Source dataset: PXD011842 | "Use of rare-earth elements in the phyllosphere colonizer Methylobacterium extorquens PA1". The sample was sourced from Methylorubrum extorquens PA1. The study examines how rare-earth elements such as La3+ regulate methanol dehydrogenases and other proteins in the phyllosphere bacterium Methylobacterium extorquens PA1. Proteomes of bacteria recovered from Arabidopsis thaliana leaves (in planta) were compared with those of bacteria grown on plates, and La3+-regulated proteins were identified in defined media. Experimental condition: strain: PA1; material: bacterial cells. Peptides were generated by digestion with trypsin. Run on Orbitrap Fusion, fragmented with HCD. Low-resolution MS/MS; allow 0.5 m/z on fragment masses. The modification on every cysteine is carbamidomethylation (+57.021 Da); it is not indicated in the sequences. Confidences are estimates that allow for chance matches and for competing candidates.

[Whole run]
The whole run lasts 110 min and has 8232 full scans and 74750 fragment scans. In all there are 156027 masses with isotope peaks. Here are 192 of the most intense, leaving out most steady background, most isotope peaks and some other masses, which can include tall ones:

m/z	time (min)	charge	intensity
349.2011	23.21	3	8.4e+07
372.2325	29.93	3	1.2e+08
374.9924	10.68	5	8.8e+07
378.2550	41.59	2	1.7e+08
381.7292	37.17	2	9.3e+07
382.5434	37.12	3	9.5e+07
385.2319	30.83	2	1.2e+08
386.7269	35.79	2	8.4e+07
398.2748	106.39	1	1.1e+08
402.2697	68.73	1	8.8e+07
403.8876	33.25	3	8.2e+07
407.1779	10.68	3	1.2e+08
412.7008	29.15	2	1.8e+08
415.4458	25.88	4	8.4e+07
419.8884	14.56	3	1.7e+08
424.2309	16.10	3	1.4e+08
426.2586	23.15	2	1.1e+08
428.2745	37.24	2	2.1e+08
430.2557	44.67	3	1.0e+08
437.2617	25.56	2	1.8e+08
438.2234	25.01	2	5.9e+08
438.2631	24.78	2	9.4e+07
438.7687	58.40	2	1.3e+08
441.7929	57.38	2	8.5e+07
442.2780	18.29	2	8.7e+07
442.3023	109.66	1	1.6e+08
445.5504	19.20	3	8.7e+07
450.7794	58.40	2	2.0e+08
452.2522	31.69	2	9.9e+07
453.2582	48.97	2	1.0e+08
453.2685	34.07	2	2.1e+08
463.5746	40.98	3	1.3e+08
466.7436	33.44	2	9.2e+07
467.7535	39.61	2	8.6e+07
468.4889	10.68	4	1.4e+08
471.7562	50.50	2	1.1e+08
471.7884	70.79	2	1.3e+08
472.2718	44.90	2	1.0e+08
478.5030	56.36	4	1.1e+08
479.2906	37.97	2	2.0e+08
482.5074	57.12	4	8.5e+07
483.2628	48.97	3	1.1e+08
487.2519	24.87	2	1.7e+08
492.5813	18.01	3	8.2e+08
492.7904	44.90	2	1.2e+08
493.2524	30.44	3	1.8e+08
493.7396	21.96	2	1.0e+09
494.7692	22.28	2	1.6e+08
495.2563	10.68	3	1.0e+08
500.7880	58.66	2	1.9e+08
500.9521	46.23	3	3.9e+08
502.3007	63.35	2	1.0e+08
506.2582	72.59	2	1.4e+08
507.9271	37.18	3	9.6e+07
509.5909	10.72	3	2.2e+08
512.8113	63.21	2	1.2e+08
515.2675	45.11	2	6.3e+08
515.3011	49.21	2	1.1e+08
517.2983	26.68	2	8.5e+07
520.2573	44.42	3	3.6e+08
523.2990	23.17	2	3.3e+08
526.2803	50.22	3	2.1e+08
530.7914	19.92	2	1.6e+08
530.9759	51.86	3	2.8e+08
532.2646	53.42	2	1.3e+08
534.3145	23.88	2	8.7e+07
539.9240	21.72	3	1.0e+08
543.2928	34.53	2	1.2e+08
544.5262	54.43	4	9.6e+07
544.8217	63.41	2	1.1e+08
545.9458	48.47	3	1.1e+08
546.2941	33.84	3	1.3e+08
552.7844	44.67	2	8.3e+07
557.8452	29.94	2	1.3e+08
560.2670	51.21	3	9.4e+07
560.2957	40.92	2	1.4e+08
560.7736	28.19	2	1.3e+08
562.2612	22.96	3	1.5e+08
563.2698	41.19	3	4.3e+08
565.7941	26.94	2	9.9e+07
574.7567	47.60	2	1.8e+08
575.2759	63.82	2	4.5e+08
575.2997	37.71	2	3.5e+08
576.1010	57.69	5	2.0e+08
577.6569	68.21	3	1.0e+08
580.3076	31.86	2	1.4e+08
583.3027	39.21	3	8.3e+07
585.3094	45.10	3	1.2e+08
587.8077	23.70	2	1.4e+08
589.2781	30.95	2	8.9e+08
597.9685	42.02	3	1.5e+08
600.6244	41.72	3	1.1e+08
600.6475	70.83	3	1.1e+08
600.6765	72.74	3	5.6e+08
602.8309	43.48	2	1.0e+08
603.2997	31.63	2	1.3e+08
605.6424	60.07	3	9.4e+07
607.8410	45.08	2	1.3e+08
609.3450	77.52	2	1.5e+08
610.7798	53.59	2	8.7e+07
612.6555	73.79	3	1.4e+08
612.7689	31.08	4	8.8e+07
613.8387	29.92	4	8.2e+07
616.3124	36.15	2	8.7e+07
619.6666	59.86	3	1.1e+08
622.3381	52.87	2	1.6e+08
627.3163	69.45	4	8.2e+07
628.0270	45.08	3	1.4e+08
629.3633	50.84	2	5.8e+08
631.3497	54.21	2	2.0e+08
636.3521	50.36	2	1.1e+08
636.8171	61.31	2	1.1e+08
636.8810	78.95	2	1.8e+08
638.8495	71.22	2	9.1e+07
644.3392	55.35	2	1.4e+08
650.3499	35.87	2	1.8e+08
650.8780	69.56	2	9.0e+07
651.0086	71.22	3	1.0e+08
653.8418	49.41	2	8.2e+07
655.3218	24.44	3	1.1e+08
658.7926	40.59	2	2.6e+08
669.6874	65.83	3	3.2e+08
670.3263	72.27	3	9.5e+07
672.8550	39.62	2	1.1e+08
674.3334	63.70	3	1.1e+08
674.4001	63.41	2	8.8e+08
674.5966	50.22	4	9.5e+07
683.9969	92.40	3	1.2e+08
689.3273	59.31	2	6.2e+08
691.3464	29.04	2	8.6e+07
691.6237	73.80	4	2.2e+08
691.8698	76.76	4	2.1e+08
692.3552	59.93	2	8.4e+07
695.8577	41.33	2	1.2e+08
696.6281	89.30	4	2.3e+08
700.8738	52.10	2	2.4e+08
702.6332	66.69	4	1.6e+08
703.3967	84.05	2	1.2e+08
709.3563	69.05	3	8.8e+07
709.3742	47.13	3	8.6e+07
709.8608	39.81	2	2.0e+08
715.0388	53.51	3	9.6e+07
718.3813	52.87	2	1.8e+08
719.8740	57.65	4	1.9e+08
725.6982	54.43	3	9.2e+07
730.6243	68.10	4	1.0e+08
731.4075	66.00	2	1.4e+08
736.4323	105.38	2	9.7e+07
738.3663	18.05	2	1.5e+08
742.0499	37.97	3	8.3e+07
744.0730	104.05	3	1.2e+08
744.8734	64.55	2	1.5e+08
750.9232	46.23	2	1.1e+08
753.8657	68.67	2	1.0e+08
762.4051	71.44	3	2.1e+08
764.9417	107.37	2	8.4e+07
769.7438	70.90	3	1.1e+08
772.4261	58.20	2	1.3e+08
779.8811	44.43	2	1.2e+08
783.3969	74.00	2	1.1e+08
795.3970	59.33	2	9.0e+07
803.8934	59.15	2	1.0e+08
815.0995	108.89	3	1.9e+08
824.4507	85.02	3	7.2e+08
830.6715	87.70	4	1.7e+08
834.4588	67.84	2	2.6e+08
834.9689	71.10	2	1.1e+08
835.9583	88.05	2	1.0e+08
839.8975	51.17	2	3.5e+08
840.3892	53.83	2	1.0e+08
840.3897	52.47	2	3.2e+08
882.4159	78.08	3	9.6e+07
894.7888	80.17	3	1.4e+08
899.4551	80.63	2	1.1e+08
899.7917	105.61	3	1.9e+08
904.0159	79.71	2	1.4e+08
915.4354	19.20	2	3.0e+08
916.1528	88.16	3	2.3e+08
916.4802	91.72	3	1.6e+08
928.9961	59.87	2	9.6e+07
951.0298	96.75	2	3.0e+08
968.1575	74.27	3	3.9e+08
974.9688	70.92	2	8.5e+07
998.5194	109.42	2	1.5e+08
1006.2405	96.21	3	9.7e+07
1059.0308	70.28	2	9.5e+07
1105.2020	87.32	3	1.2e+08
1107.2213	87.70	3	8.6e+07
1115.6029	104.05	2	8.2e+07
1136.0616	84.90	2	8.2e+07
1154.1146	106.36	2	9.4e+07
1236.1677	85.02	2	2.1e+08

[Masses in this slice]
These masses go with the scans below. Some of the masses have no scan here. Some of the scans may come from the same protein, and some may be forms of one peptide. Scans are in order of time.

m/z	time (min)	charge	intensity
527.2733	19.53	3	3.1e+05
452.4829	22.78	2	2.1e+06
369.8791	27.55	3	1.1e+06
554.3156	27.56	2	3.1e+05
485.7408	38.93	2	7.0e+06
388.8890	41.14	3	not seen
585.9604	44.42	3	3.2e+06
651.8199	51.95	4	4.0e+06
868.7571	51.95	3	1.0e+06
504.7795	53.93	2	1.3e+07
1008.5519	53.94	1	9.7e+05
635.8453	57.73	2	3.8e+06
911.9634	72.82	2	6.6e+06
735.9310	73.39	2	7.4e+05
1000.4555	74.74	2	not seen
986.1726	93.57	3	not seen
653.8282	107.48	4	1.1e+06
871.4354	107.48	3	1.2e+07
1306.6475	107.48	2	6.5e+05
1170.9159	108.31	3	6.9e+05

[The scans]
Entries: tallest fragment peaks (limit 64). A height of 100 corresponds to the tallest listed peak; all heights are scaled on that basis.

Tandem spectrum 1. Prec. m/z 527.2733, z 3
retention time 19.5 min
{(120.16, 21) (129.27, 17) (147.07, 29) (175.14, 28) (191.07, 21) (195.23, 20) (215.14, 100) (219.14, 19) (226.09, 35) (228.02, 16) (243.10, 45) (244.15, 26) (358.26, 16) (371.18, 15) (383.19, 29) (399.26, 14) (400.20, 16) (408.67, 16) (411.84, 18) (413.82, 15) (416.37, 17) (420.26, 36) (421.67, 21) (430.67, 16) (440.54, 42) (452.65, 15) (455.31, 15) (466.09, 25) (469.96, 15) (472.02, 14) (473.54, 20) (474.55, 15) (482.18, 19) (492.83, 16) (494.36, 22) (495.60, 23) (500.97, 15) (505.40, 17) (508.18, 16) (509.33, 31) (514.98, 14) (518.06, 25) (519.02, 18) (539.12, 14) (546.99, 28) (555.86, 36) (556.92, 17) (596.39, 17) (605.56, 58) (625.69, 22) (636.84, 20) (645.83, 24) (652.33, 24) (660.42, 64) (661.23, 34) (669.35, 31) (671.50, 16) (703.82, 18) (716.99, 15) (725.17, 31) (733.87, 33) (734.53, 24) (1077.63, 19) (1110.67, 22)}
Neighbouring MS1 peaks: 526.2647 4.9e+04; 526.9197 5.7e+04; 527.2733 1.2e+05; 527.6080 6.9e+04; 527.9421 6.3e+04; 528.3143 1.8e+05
Best match: LEQVFEMHGHKPK (99%)
Fragment annotation: y1+ at 147.07 | y2+ at 244.15 | y4+ at 509.33 | y8++ at 482.18 | y9+ at 1110.67 | y9++ at 555.86 | y10++ at 605.56 | y12++ at 733.87 | b2+ at 243.10 | b3+ at 371.18 | b8++ at 508.18 | y2-H2O+ at 226.09 | a2+ at 215.14 | immonium F at 120.16

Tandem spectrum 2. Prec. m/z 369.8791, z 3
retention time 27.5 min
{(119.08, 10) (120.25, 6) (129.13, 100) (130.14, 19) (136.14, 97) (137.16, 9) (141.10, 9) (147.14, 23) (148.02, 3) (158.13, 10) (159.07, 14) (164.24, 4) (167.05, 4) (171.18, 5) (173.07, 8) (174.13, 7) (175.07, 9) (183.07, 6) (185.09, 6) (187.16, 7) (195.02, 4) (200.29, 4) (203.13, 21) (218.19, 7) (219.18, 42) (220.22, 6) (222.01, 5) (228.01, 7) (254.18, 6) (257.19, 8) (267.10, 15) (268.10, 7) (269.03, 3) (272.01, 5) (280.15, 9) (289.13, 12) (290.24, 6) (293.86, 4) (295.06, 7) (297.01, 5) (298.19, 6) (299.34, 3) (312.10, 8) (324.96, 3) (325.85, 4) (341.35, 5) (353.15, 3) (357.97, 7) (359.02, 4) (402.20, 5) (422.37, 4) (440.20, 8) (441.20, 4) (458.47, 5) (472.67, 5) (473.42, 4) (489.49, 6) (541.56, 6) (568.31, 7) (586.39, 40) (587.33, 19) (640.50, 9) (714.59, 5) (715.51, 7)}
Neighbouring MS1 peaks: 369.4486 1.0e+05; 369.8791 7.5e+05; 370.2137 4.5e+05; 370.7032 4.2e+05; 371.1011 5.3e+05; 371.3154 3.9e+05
Best match: YMVKPSLAAK (99%)
Fragment annotation: y1+ at 147.14 | y2+ at 218.19 | y3+ at 289.13 | y4+ at 402.20 | y6+ at 586.39 | y7+ at 714.59 | b2+ at 295.06 | y1-H2O+ at 129.13 | a2+ at 267.10 | immonium Y at 136.14 | y6+ M+1 at 587.33

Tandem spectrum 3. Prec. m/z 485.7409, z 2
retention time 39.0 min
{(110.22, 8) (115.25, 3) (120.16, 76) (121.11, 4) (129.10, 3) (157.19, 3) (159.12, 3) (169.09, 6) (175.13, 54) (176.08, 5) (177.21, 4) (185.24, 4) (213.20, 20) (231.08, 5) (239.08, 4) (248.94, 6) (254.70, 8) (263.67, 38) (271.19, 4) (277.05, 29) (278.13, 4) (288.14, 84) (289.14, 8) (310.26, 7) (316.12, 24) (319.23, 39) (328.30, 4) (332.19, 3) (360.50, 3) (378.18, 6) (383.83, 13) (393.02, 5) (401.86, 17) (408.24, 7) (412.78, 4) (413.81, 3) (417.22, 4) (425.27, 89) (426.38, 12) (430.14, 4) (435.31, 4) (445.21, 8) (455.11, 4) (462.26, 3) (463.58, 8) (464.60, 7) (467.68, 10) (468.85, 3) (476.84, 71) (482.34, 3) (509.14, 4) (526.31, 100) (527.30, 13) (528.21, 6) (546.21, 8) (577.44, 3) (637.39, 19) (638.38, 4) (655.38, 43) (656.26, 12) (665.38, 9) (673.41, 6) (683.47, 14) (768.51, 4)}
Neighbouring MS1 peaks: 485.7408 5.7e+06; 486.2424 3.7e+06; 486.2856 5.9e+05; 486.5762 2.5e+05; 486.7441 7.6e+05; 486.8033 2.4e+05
Best match: [Gln->pyro-Glu]-QGFETHLR (99%)
Fragment annotation: y1+ at 175.13 | y3+ at 425.27 | y4+ at 526.31 | y4++ at 263.67 | y5+ at 655.38 | y6++ at 401.86 | b2+ at 169.09 | b3+ at 316.12 | b4+ at 445.21 | b5+ at 546.21 | y1-H2O+ at 157.19 | y2-NH3+ at 271.19 | y3-NH3+ at 408.24 | y5-H2O+ at 637.39 | b6-H2O+ at 665.38 | a4+ at 417.22 | a3+ or y2+ at 288.14 | p-H2O++ at 476.84 | immonium H at 110.22 | immonium F at 120.16 | y3+ M+1 at 426.38 | y4+ M+1 at 527.30 | y5+ M+1 at 656.26

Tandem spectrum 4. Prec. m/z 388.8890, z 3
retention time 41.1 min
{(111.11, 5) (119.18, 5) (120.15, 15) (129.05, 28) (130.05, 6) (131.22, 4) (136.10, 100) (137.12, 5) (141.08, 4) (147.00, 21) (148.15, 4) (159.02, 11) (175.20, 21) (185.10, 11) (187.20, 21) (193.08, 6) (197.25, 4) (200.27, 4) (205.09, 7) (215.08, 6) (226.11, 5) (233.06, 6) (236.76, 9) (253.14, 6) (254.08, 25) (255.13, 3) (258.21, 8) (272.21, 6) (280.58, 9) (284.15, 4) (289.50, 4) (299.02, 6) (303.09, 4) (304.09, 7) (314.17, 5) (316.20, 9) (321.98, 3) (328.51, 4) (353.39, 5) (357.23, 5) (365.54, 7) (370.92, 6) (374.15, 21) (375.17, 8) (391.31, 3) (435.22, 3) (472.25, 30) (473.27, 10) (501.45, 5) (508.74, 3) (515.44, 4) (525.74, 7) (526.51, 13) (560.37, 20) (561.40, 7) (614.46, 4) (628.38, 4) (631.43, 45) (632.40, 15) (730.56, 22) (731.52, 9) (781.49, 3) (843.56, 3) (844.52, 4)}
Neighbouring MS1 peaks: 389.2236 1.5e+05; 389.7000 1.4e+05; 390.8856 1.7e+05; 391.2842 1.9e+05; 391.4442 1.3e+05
Best match: YGTLVAWAKR (99%)
Fragment annotation: y1+ at 175.20 | y3+ at 374.15 | y4+ at 560.37 | y5+ at 631.43 | y5++ at 316.20 | y6+ at 730.56 | y7+ at 843.56 | y9++ at 501.45 | b4+ at 435.22 | b8-H2O+ at 844.52 | immonium Y at 136.10 | immonium W at 159.02 | y4+ M+1 at 561.40 | y5+ M+1 at 632.40 | y6+ M+1 at 731.52

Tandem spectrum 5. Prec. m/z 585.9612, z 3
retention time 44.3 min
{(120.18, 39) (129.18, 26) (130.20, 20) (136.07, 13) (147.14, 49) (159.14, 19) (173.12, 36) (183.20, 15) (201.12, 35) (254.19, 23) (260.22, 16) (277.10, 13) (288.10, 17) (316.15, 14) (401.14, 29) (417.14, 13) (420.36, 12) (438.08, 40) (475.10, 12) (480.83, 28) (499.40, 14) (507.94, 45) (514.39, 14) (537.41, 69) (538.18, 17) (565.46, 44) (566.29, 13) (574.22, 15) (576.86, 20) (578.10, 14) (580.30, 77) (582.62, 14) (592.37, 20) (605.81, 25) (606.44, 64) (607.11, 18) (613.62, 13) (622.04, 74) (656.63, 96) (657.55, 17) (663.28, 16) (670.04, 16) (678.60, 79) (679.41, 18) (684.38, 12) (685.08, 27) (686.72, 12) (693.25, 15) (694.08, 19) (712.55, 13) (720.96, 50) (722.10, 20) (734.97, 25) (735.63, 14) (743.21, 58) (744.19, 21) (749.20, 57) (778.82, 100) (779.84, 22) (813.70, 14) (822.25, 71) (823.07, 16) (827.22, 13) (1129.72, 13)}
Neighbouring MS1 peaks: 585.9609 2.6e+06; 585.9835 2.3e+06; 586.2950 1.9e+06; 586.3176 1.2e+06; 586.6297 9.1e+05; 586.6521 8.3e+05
Best match: [Gln->pyro-Glu]-QGFETHLRETEGQIK (99%)
Fragment annotation: y1+ at 147.14 | y2+ at 260.22 | y5+ at 574.22 | y8++ at 480.83 | y9++ at 537.41 | y10++ at 605.81 | y12++ at 720.96 | b3+ at 316.15 | b12++ at 685.08 | b13++ at 749.20 | y1-H2O+ at 129.18 | a3+ at 288.10 | a4+ at 417.14 | y11+++ or b11+++ at 438.08 | y11++ or b11++ at 656.63 | p-H2O+++ at 580.30 | immonium F at 120.18

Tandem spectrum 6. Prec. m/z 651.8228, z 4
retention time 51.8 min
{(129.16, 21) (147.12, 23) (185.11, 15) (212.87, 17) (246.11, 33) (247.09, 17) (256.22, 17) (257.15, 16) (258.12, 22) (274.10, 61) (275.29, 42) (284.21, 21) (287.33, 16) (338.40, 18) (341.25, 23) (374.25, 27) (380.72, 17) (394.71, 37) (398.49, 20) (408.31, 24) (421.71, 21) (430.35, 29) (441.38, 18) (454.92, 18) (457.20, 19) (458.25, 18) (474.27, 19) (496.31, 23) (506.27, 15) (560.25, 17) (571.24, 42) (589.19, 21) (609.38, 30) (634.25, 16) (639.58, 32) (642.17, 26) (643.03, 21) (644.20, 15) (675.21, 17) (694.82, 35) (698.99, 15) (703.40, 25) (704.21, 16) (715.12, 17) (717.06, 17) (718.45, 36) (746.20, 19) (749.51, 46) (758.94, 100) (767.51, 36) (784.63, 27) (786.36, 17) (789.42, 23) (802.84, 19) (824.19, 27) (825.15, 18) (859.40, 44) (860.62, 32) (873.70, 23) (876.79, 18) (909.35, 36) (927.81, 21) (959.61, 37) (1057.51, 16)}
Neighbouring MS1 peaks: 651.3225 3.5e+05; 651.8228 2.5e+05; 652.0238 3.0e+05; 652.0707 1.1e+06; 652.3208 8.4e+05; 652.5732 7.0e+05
Best match: LGRDDCAAVLQQTLDEEKATDQK (99%)
Fragment annotation: y1+ at 147.12 | y4++ at 246.11 | y11++ at 639.58 | y12++ at 703.40 | y13++ at 767.51 | y14++ at 824.19 | y15++ at 873.70 | y16++ at 909.35 | b7++ at 394.71 | b8+ at 859.40 | b8++ at 430.35 | b13++ at 715.12 | b19++ at 1057.51 | y2-NH3+ at 258.12

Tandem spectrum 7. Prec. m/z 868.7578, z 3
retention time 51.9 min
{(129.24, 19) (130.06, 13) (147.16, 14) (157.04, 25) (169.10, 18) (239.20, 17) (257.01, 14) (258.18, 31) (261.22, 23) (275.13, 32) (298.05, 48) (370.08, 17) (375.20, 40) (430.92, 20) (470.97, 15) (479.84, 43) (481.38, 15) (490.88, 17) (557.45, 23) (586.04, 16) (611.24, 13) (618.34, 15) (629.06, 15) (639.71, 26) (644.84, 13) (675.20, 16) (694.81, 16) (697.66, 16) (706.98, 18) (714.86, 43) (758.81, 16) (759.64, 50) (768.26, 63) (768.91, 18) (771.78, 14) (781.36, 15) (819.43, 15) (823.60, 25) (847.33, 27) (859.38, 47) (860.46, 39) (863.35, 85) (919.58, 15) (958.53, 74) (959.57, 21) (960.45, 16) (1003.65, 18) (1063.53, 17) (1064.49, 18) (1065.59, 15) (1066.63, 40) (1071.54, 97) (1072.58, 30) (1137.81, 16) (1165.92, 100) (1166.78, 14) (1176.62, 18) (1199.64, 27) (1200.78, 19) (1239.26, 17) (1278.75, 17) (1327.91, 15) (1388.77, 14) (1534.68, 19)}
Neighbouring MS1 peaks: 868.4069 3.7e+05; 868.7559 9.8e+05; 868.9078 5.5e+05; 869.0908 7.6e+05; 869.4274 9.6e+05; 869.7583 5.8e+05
The same neutral mass as scan 6, at another charge and at about the same time. Recurring here: that scan's b8+, b13++, y1+ and y11++.
Best match: LGRDDCAAVLQQTLDEEKATDQK (99%)
Fragment annotation: y1+ at 147.16 | y2+ at 275.13 | y7+ at 819.43 | y9+ at 1063.53 | y10+ at 1176.62 | y11++ at 639.71 | b5+ at 557.45 | b8+ at 859.38 | b9++ at 479.84 | b10+ at 1071.54 | b11+ at 1199.64 | b13++ at 714.86 | b21++ at 1165.92 | y2-NH3+ at 258.18 | b10+ M+1 at 1072.58 | b11+ M+1 at 1200.78

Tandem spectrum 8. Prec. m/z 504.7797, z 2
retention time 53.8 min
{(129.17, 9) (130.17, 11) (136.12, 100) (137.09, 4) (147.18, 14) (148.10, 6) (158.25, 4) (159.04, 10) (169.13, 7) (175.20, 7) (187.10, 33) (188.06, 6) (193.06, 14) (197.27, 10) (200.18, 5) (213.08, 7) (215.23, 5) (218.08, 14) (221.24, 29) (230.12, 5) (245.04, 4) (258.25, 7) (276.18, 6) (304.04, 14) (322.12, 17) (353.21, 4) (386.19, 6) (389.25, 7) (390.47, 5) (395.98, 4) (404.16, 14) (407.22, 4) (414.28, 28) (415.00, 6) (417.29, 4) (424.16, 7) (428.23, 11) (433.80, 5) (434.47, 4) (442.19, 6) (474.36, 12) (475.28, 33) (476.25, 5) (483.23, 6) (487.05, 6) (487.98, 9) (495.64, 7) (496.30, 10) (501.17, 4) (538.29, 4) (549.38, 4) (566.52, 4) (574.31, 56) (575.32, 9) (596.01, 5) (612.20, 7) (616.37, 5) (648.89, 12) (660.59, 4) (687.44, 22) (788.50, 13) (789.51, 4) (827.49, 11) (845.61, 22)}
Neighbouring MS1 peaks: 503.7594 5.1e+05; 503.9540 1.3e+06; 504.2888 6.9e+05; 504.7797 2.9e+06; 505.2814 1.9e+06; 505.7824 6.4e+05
Compared with scan 4, the neutral mass is about 156.10 Da lighter. Moved by the same mass: scan 4's y3+ to 218.08 (y2+ here), y4+ to 404.16 (y3+ here), y5+ to 475.28 (y4+ here), y6+ to 574.31 (y5+ here), y7+ to 687.44 (y6+ here).
Best match: YGTLVAWAK (99%)
Fragment annotation: y1+ at 147.18 | y2+ at 218.08 | y3+ at 404.16 | y4+ at 475.28 | y5+ at 574.31 | y6+ at 687.44 | y7+ at 788.50 | y8+ at 845.61 | b2+ at 221.24 | b3+ at 322.12 | y1-H2O+ at 129.17 | y1-NH3+ at 130.17 | y2-H2O+ at 200.18 | y3-H2O+ at 386.19 | y8-H2O+ at 827.49 | y8-H2O++ at 414.28 | b3-H2O+ at 304.04 | b4-H2O+ at 417.29 | a2+ at 193.06 | a4+ at 407.22 | immonium W at 159.04 | y4+ M+1 at 476.25 | y5+ M+1 at 575.32 | y7+ M+1 at 789.51

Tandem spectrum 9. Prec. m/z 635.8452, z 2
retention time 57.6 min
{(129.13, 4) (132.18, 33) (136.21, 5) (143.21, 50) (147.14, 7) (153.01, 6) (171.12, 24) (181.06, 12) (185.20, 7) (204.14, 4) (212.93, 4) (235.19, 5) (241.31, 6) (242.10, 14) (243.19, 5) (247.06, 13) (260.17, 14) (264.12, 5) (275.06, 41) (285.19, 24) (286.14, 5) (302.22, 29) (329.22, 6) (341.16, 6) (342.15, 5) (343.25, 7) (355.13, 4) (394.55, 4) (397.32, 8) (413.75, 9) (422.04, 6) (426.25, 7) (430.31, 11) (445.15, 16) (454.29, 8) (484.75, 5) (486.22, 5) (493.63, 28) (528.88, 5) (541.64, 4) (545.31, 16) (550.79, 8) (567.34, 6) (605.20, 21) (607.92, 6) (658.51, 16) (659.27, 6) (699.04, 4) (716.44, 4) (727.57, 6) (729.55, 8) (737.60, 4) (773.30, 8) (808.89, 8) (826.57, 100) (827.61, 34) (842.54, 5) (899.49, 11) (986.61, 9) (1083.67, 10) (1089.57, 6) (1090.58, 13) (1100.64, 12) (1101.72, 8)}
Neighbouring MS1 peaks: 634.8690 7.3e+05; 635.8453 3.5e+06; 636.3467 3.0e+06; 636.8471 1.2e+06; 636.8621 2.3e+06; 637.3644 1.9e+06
Best match: AVNCPAIDGIIK (99%)
Fragment annotation: y1+ at 147.14 | y2+ at 260.17 | y4+ at 430.31 | y5+ at 545.31 | y6+ at 658.51 | y7+ at 729.55 | y8+ at 826.57 | y8++ at 413.75 | y9+ at 986.61 | y10+ at 1100.64 | y10++ at 550.79 | b2+ at 171.12 | b3+ at 285.19 | b4+ at 445.15 | y1-H2O+ at 129.13 | a2+ at 143.21 | y8+ M+1 at 827.61 | y10+ M+1 at 1101.72

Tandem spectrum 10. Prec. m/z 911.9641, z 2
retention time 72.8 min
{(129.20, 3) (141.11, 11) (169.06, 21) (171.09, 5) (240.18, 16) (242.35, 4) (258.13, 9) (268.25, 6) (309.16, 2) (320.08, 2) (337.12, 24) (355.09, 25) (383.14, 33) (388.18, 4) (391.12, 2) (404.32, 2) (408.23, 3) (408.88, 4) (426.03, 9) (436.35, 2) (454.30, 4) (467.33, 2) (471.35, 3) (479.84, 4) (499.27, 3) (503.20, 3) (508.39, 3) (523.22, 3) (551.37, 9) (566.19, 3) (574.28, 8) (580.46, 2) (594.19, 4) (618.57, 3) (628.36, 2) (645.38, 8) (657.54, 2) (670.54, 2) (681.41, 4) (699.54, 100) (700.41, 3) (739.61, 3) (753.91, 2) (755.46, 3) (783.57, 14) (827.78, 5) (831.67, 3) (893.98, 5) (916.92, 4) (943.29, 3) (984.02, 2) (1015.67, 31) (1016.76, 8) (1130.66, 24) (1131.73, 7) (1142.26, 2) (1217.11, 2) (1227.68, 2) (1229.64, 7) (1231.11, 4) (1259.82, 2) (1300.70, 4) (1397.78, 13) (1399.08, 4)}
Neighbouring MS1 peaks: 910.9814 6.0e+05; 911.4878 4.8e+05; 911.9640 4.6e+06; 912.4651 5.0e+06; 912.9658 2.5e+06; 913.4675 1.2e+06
Best match: [Formyl]-AASPAPAVDPSSVAADQLK (85%)
Fragment annotation: y3+ at 388.18 | y4+ at 503.20 | y5+ at 574.28 | y6+ at 645.38 | y8+ at 831.67 | y10+ at 1015.67 | y10++ at 508.39 | y11+ at 1130.66 | y12+ at 1229.64 | y13+ at 1300.70 | y14+ at 1397.78 | y14++ at 699.54 | y16++ at 783.57 | b2+ at 171.09 | b3+ at 258.13 | b4+ at 355.09 | b5+ at 426.03 | b6+ at 523.22 | b7+ at 594.19 | y1-H2O+ at 129.20 | y2-H2O+ at 242.35 | y6-NH3+ at 628.36 | b3-H2O+ at 240.18 | b4-H2O+ at 337.12 | b5-H2O+ at 408.23 | y10+ M+1 at 1016.76 | y11+ M+1 at 1131.73

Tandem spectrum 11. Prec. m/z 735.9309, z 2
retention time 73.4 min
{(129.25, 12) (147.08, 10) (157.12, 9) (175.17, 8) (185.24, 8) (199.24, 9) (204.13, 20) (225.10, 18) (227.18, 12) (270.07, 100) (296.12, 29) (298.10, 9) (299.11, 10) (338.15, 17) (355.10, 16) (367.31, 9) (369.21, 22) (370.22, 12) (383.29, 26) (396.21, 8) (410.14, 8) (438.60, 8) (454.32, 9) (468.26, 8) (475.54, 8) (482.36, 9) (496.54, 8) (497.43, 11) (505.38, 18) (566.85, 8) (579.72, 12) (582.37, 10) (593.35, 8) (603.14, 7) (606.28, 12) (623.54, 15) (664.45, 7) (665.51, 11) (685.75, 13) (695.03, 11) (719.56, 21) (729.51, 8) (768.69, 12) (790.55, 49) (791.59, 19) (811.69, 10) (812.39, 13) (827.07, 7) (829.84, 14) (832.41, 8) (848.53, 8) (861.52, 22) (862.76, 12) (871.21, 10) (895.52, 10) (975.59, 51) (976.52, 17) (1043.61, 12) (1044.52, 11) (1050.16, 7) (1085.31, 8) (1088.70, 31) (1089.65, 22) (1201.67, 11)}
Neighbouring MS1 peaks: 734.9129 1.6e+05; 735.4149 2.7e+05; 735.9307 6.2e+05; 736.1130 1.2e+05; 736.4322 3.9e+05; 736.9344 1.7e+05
Best match: GVLLLNAALTTEAGK (99%)
Fragment annotation: y1+ at 147.08 | y2+ at 204.13 | y5+ at 505.38 | y6+ at 606.28 | y7+ at 719.56 | y8+ at 790.55 | y8++ at 396.21 | y9+ at 861.52 | y10+ at 975.59 | y11+ at 1088.70 | y12+ at 1201.67 | b2+ at 157.12 | b3+ at 270.07 | b4+ at 383.29 | b5+ at 496.54 | b6-NH3+ at 593.35 | b7-NH3+ at 664.45 | b9-NH3+ at 848.53 | a6+ at 582.37 | a2+ or y1-H2O+ at 129.25 | y8+ M+1 at 791.59 | y10+ M+1 at 976.52 | y11+ M+1 at 1089.65

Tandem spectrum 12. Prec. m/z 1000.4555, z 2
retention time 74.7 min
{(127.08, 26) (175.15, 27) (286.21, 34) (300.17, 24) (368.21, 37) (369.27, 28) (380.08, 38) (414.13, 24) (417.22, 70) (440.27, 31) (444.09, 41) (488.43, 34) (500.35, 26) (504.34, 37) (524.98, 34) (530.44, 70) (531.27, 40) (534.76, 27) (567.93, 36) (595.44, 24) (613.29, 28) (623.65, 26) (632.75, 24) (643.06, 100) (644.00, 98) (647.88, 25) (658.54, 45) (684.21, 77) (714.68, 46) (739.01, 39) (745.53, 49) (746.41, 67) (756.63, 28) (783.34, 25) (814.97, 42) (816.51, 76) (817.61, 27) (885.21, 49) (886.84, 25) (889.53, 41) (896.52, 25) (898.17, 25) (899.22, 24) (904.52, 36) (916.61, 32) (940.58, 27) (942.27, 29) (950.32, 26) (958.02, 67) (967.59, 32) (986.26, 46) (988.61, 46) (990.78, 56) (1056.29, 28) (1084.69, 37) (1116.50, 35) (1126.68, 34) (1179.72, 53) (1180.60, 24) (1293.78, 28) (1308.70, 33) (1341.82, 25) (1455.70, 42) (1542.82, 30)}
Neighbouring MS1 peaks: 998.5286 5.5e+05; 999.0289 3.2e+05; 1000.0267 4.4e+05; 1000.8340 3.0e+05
Best match: IDASASFEPDALVYCGER (99%)
Fragment annotation: y1+ at 175.15 | y5+ at 684.21 | y6+ at 783.34 | y7+ at 896.52 | y8+ at 967.59 | y10+ at 1179.72 | y11+ at 1308.70 | y12+ at 1455.70 | y13+ at 1542.82 | y16++ at 886.84 | b3+ at 300.17 | b5-H2O+ at 440.27 | y10+ M+1 at 1180.60

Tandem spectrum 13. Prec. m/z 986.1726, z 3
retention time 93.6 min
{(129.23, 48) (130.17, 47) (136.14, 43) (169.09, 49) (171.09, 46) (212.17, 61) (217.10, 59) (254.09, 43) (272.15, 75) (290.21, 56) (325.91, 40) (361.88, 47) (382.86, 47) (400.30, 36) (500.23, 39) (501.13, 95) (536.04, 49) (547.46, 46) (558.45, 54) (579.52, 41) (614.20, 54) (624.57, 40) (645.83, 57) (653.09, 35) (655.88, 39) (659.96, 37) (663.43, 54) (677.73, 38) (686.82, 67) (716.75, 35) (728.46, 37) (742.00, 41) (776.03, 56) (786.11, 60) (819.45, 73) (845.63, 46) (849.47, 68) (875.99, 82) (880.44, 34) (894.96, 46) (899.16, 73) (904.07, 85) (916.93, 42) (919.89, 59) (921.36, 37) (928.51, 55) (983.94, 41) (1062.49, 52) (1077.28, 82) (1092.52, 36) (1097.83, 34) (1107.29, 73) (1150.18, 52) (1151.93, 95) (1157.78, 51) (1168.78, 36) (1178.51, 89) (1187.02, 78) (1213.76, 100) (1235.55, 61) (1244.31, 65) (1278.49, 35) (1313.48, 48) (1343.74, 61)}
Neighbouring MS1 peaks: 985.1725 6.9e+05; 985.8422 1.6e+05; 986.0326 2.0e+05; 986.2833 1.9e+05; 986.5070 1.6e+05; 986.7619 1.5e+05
Best match: no reliable match

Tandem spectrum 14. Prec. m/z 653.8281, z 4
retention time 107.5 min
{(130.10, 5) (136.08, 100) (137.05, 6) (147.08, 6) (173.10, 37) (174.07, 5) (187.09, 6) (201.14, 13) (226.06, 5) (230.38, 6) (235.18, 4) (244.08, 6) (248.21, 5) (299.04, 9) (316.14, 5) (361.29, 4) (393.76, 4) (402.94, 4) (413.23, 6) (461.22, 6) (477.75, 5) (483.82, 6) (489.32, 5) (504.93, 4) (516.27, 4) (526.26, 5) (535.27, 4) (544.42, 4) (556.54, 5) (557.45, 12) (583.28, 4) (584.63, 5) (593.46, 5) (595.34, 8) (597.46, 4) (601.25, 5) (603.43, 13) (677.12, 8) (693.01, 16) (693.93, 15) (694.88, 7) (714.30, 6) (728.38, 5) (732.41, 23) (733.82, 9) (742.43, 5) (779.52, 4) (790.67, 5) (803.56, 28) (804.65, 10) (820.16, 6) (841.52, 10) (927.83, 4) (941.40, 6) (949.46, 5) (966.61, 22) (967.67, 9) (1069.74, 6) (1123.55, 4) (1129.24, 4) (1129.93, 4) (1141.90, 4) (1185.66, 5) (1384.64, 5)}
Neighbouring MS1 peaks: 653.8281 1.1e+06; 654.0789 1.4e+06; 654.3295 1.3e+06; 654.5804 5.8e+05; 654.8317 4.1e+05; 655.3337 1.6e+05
Best match: SLDDLFVHTLQDVYYAENQITK (99%)
Fragment annotation: y1+ at 147.08 | y2+ at 248.21 | y3+ at 361.29 | y4+ at 489.32 | y5+ at 603.43 | y6+ at 732.41 | y7+ at 803.56 | y8+ at 966.61 | y8++ at 483.82 | b2+ at 201.14 | b3+ at 316.14 | b5+ at 544.42 | b12+ at 1384.64 | b12++ at 693.01 | b13++ at 742.43 | y1-NH3+ at 130.10 | b4-H2O+ at 413.23 | b5-H2O+ at 526.26 | b10-H2O+ at 1123.55 | a2+ at 173.10 | b13-H2O++ or b13-NH3++ at 733.82 | immonium Y at 136.08 | y7+ M+1 at 804.65 | y8+ M+1 at 967.67

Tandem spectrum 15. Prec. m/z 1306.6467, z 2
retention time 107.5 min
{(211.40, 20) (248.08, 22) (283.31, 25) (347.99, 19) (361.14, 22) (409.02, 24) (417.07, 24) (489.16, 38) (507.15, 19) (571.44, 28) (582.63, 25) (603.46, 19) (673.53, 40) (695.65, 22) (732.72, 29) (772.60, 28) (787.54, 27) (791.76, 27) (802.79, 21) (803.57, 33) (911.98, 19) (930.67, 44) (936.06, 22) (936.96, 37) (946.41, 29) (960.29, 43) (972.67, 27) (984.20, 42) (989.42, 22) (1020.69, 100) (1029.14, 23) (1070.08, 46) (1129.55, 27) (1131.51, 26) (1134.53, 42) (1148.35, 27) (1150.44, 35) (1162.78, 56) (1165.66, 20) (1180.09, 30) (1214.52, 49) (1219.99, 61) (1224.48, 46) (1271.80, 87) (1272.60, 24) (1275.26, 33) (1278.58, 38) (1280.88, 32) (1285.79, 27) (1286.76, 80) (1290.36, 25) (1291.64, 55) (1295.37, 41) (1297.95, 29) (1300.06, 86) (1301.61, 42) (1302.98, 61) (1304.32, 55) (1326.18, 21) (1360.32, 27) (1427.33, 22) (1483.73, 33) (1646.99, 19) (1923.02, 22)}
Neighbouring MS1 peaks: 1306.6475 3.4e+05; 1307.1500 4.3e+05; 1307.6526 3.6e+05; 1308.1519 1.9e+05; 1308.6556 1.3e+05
The same neutral mass as scan 14, at another charge and at about the same time. Shared peaks include that scan's y2+, y3+, y4+, y5+ and y7+.
Best match: SLDDLFVHTLQDVYYAENQITK (90%)
Fragment annotation: y2+ at 248.08 | y3+ at 361.14 | y4+ at 489.16 | y5+ at 603.46 | y7+ at 803.57 | y9+ at 1129.55 | y15++ at 911.98 | b13+ at 1483.73 | b14+ at 1646.99 | p-H2O++ at 1297.95

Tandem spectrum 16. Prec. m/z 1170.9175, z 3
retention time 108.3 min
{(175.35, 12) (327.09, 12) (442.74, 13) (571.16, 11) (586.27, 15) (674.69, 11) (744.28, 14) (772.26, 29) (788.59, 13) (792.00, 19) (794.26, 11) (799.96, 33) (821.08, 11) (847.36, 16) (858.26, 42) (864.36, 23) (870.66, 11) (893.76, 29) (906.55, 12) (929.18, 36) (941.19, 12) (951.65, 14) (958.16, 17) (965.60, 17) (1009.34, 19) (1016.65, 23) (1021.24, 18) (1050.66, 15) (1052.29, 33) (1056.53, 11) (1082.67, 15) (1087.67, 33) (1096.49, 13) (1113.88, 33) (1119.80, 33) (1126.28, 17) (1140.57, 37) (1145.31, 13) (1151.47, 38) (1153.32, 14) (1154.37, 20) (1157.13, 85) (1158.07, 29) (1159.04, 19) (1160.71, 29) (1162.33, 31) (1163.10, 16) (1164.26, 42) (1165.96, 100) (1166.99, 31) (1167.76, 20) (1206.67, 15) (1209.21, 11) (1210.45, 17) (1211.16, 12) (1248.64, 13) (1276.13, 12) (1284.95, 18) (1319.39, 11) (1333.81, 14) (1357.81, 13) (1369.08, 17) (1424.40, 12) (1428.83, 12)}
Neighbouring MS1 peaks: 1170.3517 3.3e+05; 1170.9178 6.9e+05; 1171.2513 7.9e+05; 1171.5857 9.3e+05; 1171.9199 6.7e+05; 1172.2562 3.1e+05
Best match: unassigned

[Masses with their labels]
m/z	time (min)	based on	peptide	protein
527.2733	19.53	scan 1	LEQVFEMHGHKPK	Ferritin-like domain-containing protein (A0A1S1P6T4)
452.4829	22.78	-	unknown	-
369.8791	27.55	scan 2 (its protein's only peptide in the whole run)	YMVKPSLAAK	Uncharacterized protein (B7KS76) (rests on one peptide)
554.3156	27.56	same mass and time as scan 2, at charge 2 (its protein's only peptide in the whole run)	YMVKPSLAAK	Uncharacterized protein (B7KS76) (rests on one peptide)
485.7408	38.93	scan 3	[Gln->pyro-Glu]-QGFETHLR	Ferritin-like domain-containing protein (A0A1S1P6T4)
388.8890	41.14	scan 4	YGTLVAWAKR	Ferritin-like domain-containing protein (A0A1S1P6T4)
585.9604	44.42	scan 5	[Gln->pyro-Glu]-QGFETHLRETEGQIK	Ferritin-like domain-containing protein (A0A1S1P6T4)
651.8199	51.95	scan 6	LGRDDCAAVLQQTLDEEKATDQK	Ferritin-like domain-containing protein (A0A1S1P6T4)
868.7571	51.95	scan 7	LGRDDCAAVLQQTLDEEKATDQK	Ferritin-like domain-containing protein (A0A1S1P6T4)
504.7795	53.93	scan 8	YGTLVAWAK	Ferritin-like domain-containing protein (A0A1S1P6T4)
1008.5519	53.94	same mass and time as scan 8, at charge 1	YGTLVAWAK	Ferritin-like domain-containing protein (A0A1S1P6T4)
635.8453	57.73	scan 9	AVNCPAIDGIIK	Ferritin-like domain-containing protein (A0A1S1P6T4)
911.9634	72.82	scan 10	[Formyl]-AASPAPAVDPSSVAADQLK	UPF0335 protein BK022_24425 (A0A1S1P472)
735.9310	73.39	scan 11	GVLLLNAALTTEAGK	ung
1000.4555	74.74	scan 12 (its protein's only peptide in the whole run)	IDASASFEPDALVYCGER	Uma2 family endonuclease (A0AAX3WEH4) (rests on one peptide)
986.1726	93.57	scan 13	unknown	-
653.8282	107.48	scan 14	SLDDLFVHTLQDVYYAENQITK	Ferritin-like domain-containing protein (A0A1S1P6T4)
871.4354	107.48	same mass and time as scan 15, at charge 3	SLDDLFVHTLQDVYYAENQITK	Ferritin-like domain-containing protein (A0A1S1P6T4)
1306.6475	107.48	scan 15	SLDDLFVHTLQDVYYAENQITK	Ferritin-like domain-containing protein (A0A1S1P6T4)
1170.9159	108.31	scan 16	unknown	-

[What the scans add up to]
- Scans 1, 3, 4, 5, 6, 7, 8, 9, 14 and 15: 8 peptides of Ferritin-like domain-containing protein (BK022_08380, A0A1S1P6T4, Methylorubrum extorquens). These scans cover residues 10-31, 47-61, 63-87 and 121-153 of its 167 residues.